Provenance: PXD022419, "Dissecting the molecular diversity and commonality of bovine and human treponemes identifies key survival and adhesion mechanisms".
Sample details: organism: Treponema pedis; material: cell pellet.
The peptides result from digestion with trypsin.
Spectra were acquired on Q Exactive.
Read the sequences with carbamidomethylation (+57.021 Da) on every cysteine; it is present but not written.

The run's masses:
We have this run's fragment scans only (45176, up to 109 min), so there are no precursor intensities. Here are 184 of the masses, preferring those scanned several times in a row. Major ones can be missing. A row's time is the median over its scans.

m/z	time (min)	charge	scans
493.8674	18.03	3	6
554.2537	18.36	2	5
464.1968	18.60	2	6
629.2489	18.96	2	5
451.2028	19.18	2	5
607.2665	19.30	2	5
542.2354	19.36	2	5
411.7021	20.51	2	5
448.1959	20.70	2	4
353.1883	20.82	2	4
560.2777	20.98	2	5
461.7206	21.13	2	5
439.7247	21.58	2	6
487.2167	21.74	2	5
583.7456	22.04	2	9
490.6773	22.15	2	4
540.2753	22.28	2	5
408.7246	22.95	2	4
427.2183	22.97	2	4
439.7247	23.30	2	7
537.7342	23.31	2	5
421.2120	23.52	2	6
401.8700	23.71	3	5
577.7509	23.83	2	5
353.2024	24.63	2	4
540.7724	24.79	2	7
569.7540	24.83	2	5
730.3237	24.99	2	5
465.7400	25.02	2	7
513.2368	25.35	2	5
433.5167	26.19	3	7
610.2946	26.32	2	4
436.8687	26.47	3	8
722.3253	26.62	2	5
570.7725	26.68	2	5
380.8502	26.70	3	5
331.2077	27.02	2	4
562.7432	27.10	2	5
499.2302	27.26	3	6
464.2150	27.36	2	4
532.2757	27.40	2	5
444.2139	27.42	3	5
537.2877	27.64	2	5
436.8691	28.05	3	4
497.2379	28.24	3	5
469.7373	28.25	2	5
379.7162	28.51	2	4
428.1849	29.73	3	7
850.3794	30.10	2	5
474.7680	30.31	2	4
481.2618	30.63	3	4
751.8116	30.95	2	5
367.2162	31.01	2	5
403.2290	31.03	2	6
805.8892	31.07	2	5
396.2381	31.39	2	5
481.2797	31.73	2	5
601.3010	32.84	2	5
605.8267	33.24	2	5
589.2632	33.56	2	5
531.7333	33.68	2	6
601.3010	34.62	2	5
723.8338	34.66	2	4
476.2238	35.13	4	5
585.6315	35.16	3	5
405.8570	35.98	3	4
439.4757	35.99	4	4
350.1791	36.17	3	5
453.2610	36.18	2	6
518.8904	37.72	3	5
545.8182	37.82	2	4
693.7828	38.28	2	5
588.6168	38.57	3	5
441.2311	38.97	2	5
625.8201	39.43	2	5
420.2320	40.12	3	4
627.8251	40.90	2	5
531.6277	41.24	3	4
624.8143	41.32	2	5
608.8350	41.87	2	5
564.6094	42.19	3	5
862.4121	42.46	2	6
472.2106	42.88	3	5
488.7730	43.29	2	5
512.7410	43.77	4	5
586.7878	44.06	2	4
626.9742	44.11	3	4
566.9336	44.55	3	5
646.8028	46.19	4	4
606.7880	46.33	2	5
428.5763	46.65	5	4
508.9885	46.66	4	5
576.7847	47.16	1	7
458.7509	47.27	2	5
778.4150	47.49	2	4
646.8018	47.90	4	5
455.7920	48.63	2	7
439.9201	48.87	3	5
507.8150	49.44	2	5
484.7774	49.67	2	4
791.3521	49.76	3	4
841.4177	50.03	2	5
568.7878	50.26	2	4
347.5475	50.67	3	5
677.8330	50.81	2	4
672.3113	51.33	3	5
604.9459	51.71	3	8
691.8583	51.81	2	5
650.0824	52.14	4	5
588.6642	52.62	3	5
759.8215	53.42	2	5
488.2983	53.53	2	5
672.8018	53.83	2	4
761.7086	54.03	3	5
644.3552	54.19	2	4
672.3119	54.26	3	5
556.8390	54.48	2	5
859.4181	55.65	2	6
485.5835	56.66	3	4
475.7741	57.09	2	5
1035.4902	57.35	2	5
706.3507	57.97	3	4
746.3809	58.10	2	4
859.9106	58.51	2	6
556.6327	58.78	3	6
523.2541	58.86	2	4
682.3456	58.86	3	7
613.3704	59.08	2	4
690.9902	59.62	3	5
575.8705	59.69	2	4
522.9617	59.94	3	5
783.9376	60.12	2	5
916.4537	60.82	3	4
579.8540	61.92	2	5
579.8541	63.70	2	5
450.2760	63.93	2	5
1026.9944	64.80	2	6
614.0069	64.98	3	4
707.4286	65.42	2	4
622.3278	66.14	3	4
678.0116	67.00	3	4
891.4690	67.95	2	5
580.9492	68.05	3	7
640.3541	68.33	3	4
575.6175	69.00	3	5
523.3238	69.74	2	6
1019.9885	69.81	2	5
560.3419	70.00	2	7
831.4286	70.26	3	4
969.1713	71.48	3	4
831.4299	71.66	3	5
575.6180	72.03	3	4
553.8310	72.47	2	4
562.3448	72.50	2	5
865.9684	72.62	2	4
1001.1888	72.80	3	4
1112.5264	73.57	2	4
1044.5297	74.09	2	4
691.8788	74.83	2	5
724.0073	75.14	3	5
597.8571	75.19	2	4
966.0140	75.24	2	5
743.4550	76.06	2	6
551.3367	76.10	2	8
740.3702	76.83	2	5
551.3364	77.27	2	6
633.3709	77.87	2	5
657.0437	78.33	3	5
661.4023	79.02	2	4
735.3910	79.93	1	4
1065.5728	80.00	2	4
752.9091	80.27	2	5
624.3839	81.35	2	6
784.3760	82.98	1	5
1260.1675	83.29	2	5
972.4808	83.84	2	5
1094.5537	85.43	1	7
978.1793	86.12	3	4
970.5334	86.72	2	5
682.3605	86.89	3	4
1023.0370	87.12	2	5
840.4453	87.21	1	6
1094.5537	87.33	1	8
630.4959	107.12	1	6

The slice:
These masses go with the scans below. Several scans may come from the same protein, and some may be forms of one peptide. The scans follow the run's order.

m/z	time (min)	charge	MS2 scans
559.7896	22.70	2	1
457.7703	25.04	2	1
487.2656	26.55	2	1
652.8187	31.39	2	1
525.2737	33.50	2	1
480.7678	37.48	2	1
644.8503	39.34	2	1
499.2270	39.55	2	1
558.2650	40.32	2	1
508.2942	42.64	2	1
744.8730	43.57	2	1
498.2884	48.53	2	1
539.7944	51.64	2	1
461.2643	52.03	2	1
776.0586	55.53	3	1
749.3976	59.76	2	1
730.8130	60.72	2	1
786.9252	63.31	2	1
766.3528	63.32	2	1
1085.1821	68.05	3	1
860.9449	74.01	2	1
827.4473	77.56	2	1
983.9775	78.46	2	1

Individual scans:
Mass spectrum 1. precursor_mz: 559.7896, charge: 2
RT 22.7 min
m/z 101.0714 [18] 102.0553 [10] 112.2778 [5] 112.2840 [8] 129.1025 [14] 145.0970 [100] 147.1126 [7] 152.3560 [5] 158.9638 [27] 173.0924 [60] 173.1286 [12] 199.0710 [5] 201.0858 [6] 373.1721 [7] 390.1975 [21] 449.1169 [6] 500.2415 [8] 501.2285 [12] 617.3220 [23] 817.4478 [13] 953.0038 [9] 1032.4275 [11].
Candidate: TAESIVQNEK - 99%
Annotated peaks: 101.0714 is immonium Q; 102.0553 is immonium E; 129.1025 is y1-H2O; 145.0970 is a2; 147.1126 is y1; 173.0924 is b2; 201.0858 is int. AE; 373.1721 is y3-NH3; 390.1975 is y3; 500.2415 is y4-H2O; 501.2285 is y4-NH3; 617.3220 is y5; 817.4478 is y7

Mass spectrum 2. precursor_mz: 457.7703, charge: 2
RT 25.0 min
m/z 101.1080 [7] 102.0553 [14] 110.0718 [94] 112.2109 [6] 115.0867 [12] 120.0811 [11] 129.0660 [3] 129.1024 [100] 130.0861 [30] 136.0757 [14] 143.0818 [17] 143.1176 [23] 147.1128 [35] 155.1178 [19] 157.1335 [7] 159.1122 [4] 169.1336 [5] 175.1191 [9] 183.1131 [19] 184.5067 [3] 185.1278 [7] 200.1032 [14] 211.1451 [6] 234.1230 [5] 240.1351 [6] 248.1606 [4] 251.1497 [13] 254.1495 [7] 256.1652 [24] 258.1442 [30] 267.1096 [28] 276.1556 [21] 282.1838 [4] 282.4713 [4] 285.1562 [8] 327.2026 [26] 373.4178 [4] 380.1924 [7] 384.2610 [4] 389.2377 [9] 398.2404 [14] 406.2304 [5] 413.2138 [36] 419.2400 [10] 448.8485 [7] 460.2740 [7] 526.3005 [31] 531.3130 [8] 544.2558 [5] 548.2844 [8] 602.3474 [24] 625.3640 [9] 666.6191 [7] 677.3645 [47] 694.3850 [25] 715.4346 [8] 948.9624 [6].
Candidate: AAGIPVGTTK - 99%
Annotated peaks: 101.1080 is immonium K; 115.0867 is a2; 129.1024 is y1-H2O; 130.0861 is y1-NH3; 143.0818 is b2; 147.1128 is y1; 200.1032 is b3; 248.1606 is y2; 406.2304 is y4; 602.3474 is y6; 715.4346 is y7
Likely also present: KAAIAAIEK (2+), giving 276.1556 is y2; 384.2610 is b4; 389.2377 is y3; 460.2740 is y4; 531.3130 is y5

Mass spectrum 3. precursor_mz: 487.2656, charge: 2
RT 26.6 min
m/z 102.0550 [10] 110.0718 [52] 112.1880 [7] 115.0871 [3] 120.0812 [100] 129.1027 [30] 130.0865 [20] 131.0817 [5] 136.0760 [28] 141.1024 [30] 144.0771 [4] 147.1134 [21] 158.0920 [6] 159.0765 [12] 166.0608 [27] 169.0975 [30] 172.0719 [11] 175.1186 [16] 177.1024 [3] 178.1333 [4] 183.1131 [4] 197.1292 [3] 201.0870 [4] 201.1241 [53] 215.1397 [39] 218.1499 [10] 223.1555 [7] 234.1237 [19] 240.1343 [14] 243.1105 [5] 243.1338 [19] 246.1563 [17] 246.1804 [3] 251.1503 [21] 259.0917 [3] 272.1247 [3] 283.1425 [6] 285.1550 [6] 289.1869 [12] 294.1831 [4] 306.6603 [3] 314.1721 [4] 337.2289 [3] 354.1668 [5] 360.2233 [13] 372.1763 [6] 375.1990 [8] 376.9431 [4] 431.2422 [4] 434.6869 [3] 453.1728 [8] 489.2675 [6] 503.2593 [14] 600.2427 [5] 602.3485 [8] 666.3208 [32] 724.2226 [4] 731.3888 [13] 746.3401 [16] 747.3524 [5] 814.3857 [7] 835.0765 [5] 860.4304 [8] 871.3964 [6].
Candidate: IEELEAAAK - 99%
Annotated peaks: 102.0550 is immonium E; 129.1027 is y1-H2O; 130.0865 is y1-NH3; 147.1134 is y1; 201.1241 is y2-NH3; 215.1397 is a2; 218.1499 is y2; 243.1338 is b2; 272.1247 is int. EAA; 289.1869 is y3; 314.1721 is int. LEA; 354.1668 is b3-H2O; 360.2233 is y4; 372.1763 is b3; 489.2675 is y5; 602.3485 is y6; 731.3888 is y7; 860.4304 is y8

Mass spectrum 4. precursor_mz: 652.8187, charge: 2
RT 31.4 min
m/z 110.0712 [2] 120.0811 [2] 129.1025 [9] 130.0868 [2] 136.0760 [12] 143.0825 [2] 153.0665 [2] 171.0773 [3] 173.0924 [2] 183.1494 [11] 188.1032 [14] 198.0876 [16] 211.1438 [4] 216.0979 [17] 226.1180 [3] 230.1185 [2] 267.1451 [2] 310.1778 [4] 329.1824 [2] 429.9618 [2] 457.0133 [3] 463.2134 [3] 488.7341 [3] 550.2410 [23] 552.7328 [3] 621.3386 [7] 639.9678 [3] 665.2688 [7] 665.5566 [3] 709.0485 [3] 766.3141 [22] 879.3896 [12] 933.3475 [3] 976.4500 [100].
Candidate: NTLPLTDSGCAR - 99%
Annotated peaks: 183.1494 is int. LP-CO; 188.1032 is a2; 198.0876 is b2-H2O; 211.1438 is int. LP; 216.0979 is b2; 329.1824 is b3; 463.2134 is y4; 488.7341 is y9²⁺; 550.2410 is y5; 665.2688 is y6; 766.3141 is y7; 879.3896 is y8; 976.4500 is y9

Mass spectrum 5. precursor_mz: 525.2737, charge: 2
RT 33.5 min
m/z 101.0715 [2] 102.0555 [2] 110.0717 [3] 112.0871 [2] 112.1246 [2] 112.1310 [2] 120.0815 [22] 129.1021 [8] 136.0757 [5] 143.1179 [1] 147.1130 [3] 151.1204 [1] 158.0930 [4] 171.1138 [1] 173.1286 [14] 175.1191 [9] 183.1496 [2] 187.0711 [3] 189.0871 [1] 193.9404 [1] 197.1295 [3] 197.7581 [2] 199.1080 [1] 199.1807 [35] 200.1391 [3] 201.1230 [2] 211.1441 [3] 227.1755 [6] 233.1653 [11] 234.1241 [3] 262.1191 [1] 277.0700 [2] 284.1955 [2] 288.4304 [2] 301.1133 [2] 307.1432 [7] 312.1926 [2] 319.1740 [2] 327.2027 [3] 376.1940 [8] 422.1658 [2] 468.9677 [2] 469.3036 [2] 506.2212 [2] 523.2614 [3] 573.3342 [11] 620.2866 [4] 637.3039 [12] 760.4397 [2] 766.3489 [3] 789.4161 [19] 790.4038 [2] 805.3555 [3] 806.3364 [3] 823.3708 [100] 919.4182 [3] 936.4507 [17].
Candidate: IIGENFGGSR - 99%
Annotated peaks: 102.0555 is immonium E; 112.0871 is immonium R-NH3; 120.0815 is immonium F; 143.1179 is int. IG-CO; 158.0930 is y1-NH3; 171.1138 is int. IG; 175.1191 is y1; 187.0711 is int. GE; 199.1807 is a2; 227.1755 is b2; 234.1241 is int. NF-CO; 262.1191 is int. NF; 284.1955 is b3; 301.1133 is int. GEN; 319.1740 is y3; 376.1940 is y4; 523.2614 is y5; 620.2866 is y6-NH3; 637.3039 is y6; 766.3489 is y7; 805.3555 is y8-H2O; 806.3364 is y8-NH3; 823.3708 is y8; 919.4182 is y9-NH3; 936.4507 is y9

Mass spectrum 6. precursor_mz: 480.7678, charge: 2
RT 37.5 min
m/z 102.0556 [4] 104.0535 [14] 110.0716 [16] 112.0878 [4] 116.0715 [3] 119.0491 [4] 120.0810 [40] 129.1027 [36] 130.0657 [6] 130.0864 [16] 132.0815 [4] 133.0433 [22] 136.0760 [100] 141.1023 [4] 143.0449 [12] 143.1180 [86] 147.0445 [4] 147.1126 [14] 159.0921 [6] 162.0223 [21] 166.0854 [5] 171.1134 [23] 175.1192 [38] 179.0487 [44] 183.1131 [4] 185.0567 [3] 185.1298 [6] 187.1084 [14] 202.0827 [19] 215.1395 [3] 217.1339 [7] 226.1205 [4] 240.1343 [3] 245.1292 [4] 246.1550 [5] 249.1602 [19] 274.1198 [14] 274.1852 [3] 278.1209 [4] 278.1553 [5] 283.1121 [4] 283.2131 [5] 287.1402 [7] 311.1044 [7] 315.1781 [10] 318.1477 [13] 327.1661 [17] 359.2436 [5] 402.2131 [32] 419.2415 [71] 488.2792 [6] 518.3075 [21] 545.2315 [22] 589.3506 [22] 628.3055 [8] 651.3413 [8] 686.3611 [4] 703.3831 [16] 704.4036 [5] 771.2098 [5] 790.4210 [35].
Candidate: GLSNAVPFR - 99%
Annotated peaks: 112.0878 is immonium R-NH3; 120.0810 is immonium F; 143.1180 is a2; 171.1134 is b2; 175.1192 is y1; 202.0827 is int. SN; 217.1339 is int. PF-CO; 240.1343 is b3-H2O; 245.1292 is int. PF; 402.2131 is y3-NH3; 419.2415 is y3; 518.3075 is y4; 589.3506 is y5; 686.3611 is y6-NH3; 703.3831 is y6; 790.4210 is y7

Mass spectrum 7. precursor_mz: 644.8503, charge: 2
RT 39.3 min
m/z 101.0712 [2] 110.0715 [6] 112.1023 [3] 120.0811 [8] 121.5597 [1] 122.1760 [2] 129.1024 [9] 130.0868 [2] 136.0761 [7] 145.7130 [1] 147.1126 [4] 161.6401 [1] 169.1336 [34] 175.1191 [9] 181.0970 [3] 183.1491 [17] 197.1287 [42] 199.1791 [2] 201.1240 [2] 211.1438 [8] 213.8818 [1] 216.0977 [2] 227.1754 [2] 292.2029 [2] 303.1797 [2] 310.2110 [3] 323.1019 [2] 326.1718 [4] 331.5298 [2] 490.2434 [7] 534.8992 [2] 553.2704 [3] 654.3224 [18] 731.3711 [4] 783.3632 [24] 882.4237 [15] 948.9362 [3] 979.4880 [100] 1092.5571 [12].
Candidate: VPLPVETYSQR - 99%
Annotated peaks: 101.0712 is immonium Q; 136.0761 is immonium Y; 169.1336 is a2; 175.1191 is y1; 183.1491 is int. PL-CO; 197.1287 is b2; 211.1438 is int. PL; 216.0977 is int. SQ; 292.2029 is b3-H2O; 303.1797 is y2; 310.2110 is b3; 326.1718 is int. PVE; 490.2434 is y8²⁺; 553.2704 is y4; 654.3224 is y5; 783.3632 is y6; 882.4237 is y7; 979.4880 is y8; 1092.5571 is y9

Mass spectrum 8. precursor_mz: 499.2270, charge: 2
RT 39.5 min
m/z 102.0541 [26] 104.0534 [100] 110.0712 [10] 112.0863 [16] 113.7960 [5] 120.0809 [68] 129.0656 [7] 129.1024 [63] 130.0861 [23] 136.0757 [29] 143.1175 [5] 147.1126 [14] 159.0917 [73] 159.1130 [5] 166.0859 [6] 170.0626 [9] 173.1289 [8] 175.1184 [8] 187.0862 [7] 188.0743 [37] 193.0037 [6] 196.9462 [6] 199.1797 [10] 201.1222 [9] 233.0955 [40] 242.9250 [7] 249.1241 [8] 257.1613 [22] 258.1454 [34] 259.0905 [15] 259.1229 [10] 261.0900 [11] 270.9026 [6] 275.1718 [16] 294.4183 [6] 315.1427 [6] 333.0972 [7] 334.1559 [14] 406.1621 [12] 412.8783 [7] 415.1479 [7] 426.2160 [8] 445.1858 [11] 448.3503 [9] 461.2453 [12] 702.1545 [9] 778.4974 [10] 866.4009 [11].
Candidate: MEEFWQK - 80% / other - 20%
Annotated peaks: 102.0541 is immonium E; 104.0534 is immonium M; 120.0809 is immonium F; 129.1024 is y1-H2O; 130.0861 is y1-NH3; 147.1126 is y1; 159.0917 is immonium W; 233.0955 is a2; 257.1613 is y2-H2O; 258.1454 is y2-NH3; 259.0905 is int. EE; 261.0900 is b2; 275.1718 is y2; 315.1427 is int. WQ; 334.1559 is int. FW; 406.1621 is int. EEF; 461.2453 is y3; 866.4009 is y6

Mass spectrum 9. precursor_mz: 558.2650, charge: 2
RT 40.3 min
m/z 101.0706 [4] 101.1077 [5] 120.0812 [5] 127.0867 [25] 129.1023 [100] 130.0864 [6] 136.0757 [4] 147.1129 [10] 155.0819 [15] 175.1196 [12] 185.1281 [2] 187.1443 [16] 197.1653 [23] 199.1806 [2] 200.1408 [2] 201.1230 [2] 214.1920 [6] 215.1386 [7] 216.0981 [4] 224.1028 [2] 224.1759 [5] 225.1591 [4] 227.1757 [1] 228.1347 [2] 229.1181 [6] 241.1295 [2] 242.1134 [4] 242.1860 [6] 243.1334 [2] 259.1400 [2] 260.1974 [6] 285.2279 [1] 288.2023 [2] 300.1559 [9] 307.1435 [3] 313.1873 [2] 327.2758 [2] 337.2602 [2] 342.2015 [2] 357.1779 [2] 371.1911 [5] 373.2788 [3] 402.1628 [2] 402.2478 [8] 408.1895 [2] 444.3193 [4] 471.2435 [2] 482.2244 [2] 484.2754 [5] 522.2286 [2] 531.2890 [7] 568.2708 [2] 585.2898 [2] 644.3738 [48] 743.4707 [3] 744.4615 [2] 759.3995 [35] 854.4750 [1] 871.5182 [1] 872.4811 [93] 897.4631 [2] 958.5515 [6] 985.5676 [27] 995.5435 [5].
Candidate: IEGFFNTCK - 90%
Annotated peaks: 101.1077 is immonium K; 120.0812 is immonium F; 129.1023 is y1-H2O; 130.0864 is y1-NH3; 147.1129 is y1; 215.1386 is a2; 243.1334 is b2; 300.1559 is b3; 307.1435 is y2; 408.1895 is y3; 522.2286 is y4
Likely also present: KIIDLENIR (2+), giving 175.1196 is y1; 242.1860 is b2; 288.2023 is y2; 402.2478 is y3; 531.2890 is y4; 644.3738 is y5; 759.3995 is y6; 872.4811 is y7; 985.5676 is y8

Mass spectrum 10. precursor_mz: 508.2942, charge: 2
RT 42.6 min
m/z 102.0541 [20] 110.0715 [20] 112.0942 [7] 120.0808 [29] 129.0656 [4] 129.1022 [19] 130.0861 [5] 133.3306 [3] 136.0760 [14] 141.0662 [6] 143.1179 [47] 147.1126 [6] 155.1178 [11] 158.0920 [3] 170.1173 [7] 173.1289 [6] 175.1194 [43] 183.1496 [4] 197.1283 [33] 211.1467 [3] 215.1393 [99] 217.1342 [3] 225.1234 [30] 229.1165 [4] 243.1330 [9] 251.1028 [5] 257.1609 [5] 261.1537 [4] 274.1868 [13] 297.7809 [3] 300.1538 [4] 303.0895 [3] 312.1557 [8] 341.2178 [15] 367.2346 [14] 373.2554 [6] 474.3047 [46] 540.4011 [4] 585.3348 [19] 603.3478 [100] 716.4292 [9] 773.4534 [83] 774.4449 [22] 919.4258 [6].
Candidate: ELGIETVVR - 99%
Annotated peaks: 102.0541 is a1; 158.0920 is y1-NH3; 175.1194 is y1; 215.1393 is a2; 225.1234 is b2-H2O; 243.1330 is b2; 257.1609 is y2-NH3; 274.1868 is y2; 300.1538 is b3; 373.2554 is y3; 474.3047 is y4; 585.3348 is y5-H2O; 603.3478 is y5; 716.4292 is y6; 773.4534 is y7

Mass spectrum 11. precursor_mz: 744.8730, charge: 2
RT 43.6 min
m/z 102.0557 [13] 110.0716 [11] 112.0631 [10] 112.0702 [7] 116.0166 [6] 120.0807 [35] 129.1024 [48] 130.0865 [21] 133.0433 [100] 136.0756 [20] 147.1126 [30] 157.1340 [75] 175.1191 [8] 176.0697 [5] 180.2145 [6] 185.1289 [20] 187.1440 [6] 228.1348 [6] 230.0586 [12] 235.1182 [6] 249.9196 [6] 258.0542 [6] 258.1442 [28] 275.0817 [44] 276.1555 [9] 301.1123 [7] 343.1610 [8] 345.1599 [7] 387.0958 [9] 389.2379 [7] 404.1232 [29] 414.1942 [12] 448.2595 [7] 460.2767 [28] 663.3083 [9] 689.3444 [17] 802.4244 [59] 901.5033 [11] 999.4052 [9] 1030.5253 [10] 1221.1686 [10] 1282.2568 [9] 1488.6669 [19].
Candidate: AICNEVLNDAIEK - 99%
Annotated peaks: 102.0557 is immonium E; 129.1024 is y1-H2O; 130.0865 is y1-NH3; 133.0433 is immonium C(cam); 147.1126 is y1; 157.1340 is a2; 185.1289 is b2; 228.1348 is int. LN; 258.1442 is y2-H2O; 275.0817 is int. CN; 276.1555 is y2; 301.1123 is int. NDA; 343.1610 is int. NEV; 345.1599 is b3; 389.2379 is y3; 404.1232 is int. CNE; 460.2767 is y4; 689.3444 is y6; 802.4244 is y7; 901.5033 is y8; 1030.5253 is y9

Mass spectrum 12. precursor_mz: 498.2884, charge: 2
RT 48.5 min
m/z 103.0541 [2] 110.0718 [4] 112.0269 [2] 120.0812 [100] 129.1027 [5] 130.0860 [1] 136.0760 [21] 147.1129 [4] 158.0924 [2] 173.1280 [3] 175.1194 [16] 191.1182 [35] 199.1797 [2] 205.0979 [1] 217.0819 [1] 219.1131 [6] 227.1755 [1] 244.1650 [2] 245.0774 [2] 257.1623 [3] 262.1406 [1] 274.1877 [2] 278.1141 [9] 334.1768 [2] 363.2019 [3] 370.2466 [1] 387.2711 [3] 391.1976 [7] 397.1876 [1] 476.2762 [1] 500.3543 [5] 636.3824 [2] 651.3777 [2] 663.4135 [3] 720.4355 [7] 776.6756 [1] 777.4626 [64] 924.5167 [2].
Candidate: AFGGYLIVR - 99%
Annotated peaks: 120.0812 is immonium F; 136.0760 is immonium Y; 158.0924 is y1-NH3; 175.1194 is y1; 191.1182 is a2; 199.1797 is int. LI-CO; 205.0979 is int. FG; 219.1131 is b2; 227.1755 is int. LI; 257.1623 is y2-NH3; 274.1877 is y2; 278.1141 is int. GGY; 334.1768 is int. GYL; 370.2466 is y3-NH3; 387.2711 is y3; 391.1976 is int. GGYL; 500.3543 is y4; 663.4135 is y5; 720.4355 is y6; 777.4626 is y7; 924.5167 is y8

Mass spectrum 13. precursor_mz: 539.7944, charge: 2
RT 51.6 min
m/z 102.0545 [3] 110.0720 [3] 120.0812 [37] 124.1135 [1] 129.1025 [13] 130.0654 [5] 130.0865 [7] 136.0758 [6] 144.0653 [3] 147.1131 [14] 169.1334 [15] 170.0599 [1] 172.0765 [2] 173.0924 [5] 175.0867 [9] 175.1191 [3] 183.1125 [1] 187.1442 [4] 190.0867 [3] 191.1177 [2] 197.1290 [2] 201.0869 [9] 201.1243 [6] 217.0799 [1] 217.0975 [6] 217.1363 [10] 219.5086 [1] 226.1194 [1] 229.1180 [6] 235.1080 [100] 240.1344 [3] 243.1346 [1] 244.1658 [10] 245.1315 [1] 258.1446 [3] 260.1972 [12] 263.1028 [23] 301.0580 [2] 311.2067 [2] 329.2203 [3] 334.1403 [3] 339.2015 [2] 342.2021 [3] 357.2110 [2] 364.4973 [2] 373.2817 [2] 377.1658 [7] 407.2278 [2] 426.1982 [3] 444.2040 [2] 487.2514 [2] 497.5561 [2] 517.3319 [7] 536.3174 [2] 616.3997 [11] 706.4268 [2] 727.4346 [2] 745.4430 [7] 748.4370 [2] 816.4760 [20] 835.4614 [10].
Candidate: DFAEVGSIIK - 99%
Annotated peaks: 102.0545 is immonium E; 120.0812 is immonium F; 129.1025 is y1-H2O; 130.0865 is y1-NH3; 147.1131 is y1; 173.0924 is int. AE-CO; 183.1125 is int. SI-H2O; 201.0869 is int. AE; 201.1243 is int. SI; 229.1180 is int. EV; 235.1080 is a2; 240.1344 is int. GSI-H2O; 258.1446 is int. GSI; 260.1972 is y2; 263.1028 is b2; 334.1403 is b3; 357.2110 is int. VGSI; 373.2817 is y3; 517.3319 is y5; 616.3997 is y6; 727.4346 is y7-H2O; 745.4430 is y7; 816.4760 is y8

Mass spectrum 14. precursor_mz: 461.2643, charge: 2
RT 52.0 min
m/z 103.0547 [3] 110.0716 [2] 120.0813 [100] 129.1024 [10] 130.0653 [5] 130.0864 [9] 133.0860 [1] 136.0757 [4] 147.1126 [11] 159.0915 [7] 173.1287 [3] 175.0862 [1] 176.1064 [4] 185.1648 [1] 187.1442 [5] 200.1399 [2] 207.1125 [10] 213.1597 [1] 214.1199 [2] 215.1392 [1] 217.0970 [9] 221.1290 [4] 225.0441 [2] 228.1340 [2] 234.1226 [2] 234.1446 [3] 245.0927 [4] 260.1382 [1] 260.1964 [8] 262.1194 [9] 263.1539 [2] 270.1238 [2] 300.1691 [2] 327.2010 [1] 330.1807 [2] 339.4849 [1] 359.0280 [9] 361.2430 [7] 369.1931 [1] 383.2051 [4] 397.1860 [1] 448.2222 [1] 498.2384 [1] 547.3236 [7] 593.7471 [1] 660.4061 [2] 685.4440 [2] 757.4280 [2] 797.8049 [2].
Candidate: FNIWTIK - 99%
Annotated peaks: 120.0813 is immonium F; 129.1024 is y1-H2O; 130.0864 is y1-NH3; 147.1126 is y1; 159.0915 is immonium W; 187.1442 is int. TI-CO; 200.1399 is int. NI-CO; 215.1392 is int. TI; 228.1340 is int. NI; 234.1226 is a2; 245.0927 is b2-NH3; 260.1964 is y2; 262.1194 is b2; 300.1691 is int. IW; 361.2430 is y3; 547.3236 is y4; 660.4061 is y5; 757.4280 is y6-NH3

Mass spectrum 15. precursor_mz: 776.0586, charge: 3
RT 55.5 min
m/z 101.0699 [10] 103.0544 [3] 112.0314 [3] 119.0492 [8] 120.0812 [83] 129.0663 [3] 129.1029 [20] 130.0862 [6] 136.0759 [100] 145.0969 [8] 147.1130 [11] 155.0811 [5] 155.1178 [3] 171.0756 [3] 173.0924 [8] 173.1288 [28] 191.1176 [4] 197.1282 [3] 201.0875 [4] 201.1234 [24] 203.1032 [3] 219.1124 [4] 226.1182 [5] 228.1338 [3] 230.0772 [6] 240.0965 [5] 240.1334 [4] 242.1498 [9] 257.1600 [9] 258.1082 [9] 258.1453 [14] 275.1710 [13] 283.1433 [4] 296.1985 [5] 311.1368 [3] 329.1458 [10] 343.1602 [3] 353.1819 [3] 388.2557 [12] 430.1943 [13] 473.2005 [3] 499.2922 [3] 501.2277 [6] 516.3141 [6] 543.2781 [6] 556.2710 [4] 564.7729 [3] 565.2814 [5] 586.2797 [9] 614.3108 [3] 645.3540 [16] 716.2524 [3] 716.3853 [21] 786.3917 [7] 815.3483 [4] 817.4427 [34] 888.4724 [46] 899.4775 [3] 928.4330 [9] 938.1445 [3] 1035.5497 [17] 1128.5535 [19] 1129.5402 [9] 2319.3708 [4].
Candidate: LSINDKDINDYFATAEQIQK - 99%
Annotated peaks: 101.0699 is immonium Q; 120.0812 is immonium F; 129.1029 is y1-H2O; 130.0862 is y1-NH3; 136.0759 is immonium Y; 145.0969 is int. AT-CO; 147.1130 is y1; 155.0811 is int. AT-H2O; 173.0924 is int. AT; 173.1288 is a2; 191.1176 is int. FA-CO; 201.0875 is int. AE; 201.1234 is b2; 219.1124 is int. FA; 228.1338 is int. IN; 230.0772 is int. ND; 240.0965 is int. EQ-H2O; 242.1498 is int. QI; 257.1600 is y2-H2O; 258.1082 is int. EQ; 258.1453 is y2-NH3; 275.1710 is y2; 283.1433 is int. YF-CO; 296.1985 is b3-H2O; 311.1368 is int. YF; 329.1458 is int. AEQ; 343.1602 is int. IND; 388.2557 is y3; 430.1943 is int. SIND; 473.2005 is int. NDKD; 499.2922 is y4-NH3; 516.3141 is y4; 543.2781 is b5; 556.2710 is b10-NH3²⁺; 645.3540 is y5; 786.3917 is b7; 817.4427 is y7; 888.4724 is y8; 899.4775 is b8; 1035.5497 is y9; 1128.5535 is b10

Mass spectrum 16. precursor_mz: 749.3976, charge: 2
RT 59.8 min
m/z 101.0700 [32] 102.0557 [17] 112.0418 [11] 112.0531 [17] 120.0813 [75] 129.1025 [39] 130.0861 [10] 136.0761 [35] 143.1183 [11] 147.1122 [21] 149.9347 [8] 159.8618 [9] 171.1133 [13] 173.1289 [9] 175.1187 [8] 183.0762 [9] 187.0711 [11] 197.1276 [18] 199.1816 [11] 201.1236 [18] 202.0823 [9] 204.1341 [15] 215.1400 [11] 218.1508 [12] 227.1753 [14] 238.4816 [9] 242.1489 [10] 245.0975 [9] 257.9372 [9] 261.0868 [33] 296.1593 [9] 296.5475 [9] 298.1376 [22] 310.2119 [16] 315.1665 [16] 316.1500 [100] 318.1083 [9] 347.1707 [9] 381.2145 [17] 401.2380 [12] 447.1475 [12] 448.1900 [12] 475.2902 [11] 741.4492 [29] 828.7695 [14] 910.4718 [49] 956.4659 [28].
Candidate: ISDLIIEADFYAK - 85% / other - 15%
Annotated peaks: 102.0557 is immonium E; 120.0813 is immonium F; 129.1025 is y1-H2O; 130.0861 is y1-NH3; 136.0761 is immonium Y; 147.1122 is y1; 173.1289 is a2; 201.1236 is b2; 218.1508 is y2; 298.1376 is b3-H2O; 316.1500 is b3; 381.2145 is y3; 956.4659 is y8

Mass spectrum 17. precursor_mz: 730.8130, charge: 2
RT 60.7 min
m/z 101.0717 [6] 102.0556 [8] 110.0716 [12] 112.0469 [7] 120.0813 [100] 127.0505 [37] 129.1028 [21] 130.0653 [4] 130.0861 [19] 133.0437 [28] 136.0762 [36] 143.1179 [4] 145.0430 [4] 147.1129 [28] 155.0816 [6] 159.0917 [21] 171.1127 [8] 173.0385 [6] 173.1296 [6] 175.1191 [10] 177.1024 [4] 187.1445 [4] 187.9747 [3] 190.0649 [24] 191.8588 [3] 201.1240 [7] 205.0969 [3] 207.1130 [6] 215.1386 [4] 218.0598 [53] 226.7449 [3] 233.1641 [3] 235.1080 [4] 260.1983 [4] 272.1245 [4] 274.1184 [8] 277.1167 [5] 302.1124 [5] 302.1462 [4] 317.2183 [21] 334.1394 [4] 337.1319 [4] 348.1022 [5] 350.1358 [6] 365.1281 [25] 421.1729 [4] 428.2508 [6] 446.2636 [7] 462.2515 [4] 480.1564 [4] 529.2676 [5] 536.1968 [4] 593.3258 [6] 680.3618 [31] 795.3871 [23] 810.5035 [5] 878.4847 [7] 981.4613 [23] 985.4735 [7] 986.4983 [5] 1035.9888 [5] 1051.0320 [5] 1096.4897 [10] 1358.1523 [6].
Candidate: CGFDWDSFEGIK - 99%
Annotated peaks: 102.0556 is immonium E; 120.0813 is immonium F; 129.1028 is y1-H2O; 130.0861 is y1-NH3; 133.0437 is a1; 143.1179 is int. GI-CO; 147.1129 is y1; 159.0917 is immonium W; 171.1127 is int. GI; 177.1024 is int. GF-CO; 190.0649 is a2; 205.0969 is int. GF; 207.1130 is int. SF-CO; 218.0598 is b2; 235.1080 is int. SF; 260.1983 is y2; 274.1184 is int. DW-CO; 277.1167 is int. FE; 302.1124 is int. DW; 317.2183 is y3; 334.1394 is int. FEG; 337.1319 is a3; 350.1358 is int. DSF; 365.1281 is b3; 421.1729 is int. SFEG; 428.2508 is y4-H2O; 446.2636 is y4; 480.1564 is b4; 593.3258 is y5; 680.3618 is y6; 795.3871 is y7; 981.4613 is y8; 1096.4897 is y9

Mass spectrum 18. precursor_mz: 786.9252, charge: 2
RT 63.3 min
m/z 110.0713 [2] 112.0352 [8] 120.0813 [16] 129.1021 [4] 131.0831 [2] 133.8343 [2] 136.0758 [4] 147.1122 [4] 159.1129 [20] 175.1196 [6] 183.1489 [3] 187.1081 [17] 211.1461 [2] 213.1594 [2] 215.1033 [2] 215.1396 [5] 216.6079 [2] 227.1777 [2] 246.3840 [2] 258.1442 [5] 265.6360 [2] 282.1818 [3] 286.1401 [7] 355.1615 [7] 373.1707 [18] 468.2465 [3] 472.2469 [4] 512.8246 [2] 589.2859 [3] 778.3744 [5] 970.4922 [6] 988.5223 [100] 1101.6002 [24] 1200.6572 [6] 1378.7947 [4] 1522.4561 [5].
Candidate: SVADVLPLASWTASR - 99%
Annotated peaks: 159.1129 is a2; 175.1196 is y1; 187.1081 is b2; 213.1594 is int. VL; 215.1033 is int. DV; 258.1442 is b3; 282.1818 is int. PLA; 286.1401 is int. VAD; 355.1615 is b4-H2O; 373.1707 is b4; 472.2469 is b5; 778.3744 is y7; 970.4922 is y9-H2O; 988.5223 is y9; 1101.6002 is y10; 1200.6572 is y11

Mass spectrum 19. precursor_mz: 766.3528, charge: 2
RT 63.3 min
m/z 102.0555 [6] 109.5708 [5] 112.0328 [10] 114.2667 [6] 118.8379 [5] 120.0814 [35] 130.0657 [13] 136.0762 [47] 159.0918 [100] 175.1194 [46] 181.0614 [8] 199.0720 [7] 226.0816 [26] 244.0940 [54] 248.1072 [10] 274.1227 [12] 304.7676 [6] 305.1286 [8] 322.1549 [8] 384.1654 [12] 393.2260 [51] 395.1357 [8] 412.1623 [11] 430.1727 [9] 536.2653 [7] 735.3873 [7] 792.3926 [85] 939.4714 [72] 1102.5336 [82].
Candidate: ENWYFGNIDAFR - 99%
Annotated peaks: 102.0555 is a1; 120.0814 is immonium F; 136.0762 is immonium Y; 159.0918 is immonium W; 175.1194 is y1; 226.0816 is b2-H2O; 244.0940 is b2; 393.2260 is y3; 412.1623 is b3-H2O; 430.1727 is b3; 735.3873 is y6; 939.4714 is y8; 1102.5336 is y9

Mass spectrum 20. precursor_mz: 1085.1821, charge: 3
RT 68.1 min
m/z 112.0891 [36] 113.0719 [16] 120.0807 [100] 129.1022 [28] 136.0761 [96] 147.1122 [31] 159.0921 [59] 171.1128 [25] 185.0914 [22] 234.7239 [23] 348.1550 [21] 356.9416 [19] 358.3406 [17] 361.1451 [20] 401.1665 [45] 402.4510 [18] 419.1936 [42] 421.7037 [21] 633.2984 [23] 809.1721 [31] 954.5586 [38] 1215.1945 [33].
Candidate: unassigned

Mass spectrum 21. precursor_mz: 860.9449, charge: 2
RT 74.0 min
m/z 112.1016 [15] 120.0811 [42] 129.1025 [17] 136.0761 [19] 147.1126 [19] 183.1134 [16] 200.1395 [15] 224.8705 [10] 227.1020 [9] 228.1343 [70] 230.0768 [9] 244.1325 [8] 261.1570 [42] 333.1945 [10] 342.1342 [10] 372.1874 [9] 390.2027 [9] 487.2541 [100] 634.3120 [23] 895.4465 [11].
Candidate: LNLDELEFLFPENK - 90%
Annotated peaks: 120.0811 is immonium F; 129.1025 is y1-H2O; 147.1126 is y1; 200.1395 is a2; 227.1020 is int. PE; 228.1343 is b2; 244.1325 is y2-NH3; 261.1570 is y2; 372.1874 is y3-H2O; 390.2027 is y3; 487.2541 is y4; 634.3120 is y5

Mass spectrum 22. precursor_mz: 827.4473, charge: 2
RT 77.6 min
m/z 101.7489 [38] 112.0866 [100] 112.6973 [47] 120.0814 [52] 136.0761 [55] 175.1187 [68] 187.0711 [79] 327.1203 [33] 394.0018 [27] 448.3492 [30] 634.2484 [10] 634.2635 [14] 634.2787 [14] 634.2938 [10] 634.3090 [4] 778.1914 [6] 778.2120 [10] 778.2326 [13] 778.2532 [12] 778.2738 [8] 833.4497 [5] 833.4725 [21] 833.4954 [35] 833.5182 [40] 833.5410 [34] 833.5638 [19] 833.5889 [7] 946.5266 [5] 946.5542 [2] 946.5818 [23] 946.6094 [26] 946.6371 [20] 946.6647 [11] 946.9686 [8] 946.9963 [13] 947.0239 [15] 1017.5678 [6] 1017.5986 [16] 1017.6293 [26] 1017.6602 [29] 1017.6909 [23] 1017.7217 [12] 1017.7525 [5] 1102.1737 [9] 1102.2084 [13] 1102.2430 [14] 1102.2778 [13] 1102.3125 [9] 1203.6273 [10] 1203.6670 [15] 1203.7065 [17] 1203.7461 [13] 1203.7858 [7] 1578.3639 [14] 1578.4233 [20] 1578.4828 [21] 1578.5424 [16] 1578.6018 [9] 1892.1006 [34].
Candidate: ADTYDAAILFVSLVR - 90%
Annotated peaks: 112.0866 is immonium R-NH3; 120.0814 is immonium F; 136.0761 is immonium Y; 175.1187 is y1; 187.0711 is b2; 833.5182 is y7; 946.6094 is y8; 1203.7065 is y11

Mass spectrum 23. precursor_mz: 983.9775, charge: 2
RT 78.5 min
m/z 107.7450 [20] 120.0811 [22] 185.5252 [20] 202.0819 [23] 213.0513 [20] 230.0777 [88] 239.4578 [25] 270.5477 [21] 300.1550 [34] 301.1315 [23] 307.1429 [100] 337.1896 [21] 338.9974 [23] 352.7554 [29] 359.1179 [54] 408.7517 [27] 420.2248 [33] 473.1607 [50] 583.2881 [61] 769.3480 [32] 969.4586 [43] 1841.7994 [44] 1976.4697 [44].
Candidate: NDENIDALISLADYLCK - 99%
Annotated peaks: 202.0819 is a2; 213.0513 is b2-NH3; 230.0777 is b2; 300.1550 is int. IDA; 307.1429 is y2; 359.1179 is b3; 420.2248 is y3; 473.1607 is b4; 583.2881 is y4; 769.3480 is y6; 969.4586 is y8

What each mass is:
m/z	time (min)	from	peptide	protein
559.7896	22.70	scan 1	TAESIVQNEK	Transglutaminase (S5ZT21)
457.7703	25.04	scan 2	AAGIPVGTTK	Citrate lyase beta chain (S5ZLT5)
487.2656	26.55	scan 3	IEELEAAAK	aspS
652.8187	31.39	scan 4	NTLPLTDSGCAR	endopeptidase La (S6A5A0)
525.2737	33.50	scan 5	IIGENFGGSR	Transglutaminase (S5ZT21)
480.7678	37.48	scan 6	GLSNAVPFR	Transglutaminase (S5ZT21)
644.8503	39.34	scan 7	VPLPVETYSQR	Transglutaminase (S5ZT21)
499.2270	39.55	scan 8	MEEFWQK (uncertain)	Nucleoside triphosphate pyrophosphohydrolase MazG (S6A8N9), if the peptide is right
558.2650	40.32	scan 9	IEGFFNTCK	endopeptidase La (S6A5A0)
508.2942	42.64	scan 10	ELGIETVVR	Citrate lyase beta chain (S5ZLT5)
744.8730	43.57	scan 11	AICNEVLNDAIEK	endopeptidase La (S6A5A0)
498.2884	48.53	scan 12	AFGGYLIVR	endopeptidase La (S6A5A0)
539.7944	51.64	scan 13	DFAEVGSIIK	Transglutaminase (S5ZT21)
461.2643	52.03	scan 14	FNIWTIK	endopeptidase La (S6A5A0)
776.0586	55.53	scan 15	LSINDKDINDYFATAEQIQK	rpsI
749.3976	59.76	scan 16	ISDLIIEADFYAK	endopeptidase La (S6A5A0)
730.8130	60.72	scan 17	CGFDWDSFEGIK	Nucleoside triphosphate pyrophosphohydrolase MazG (S6A8N9)
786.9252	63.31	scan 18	SVADVLPLASWTASR	Uncharacterized protein (S6A0X7)
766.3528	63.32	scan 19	ENWYFGNIDAFR	Transglutaminase (S5ZT21)
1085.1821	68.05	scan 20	not assigned	-
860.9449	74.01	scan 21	LNLDELEFLFPENK	endopeptidase La (S6A5A0)
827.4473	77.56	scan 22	ADTYDAAILFVSLVR	Transglutaminase (S5ZT21)
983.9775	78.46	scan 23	NDENIDALISLADYLCK	endopeptidase La (S6A5A0)

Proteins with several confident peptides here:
- Scans 1, 5, 6, 7, 13, 19 and 22: 7 peptides of Transglutaminase (TPE_0769, S5ZT21, Treponema pedis). These scans cover residues 148-167, 232-240, 279-289, 375-384, 424-438 and 494-505 of its 559 residues.
- Scans 2 and 10: 2 peptides of Citrate lyase beta chain (TPE_1046, S5ZLT5, Treponema pedis). These scans cover residues 56-64 and 112-121 of its 294 residues.
- Scans 4, 9, 11, 12, 14, 16, 21 and 23: 8 peptides of endopeptidase La (TPE_2714, S6A5A0, Treponema pedis). These scans cover residues 9-22, 376-384, 469-485, 488-499, 521-533, 539-551, 712-720 and 755-761 of its 800 residues.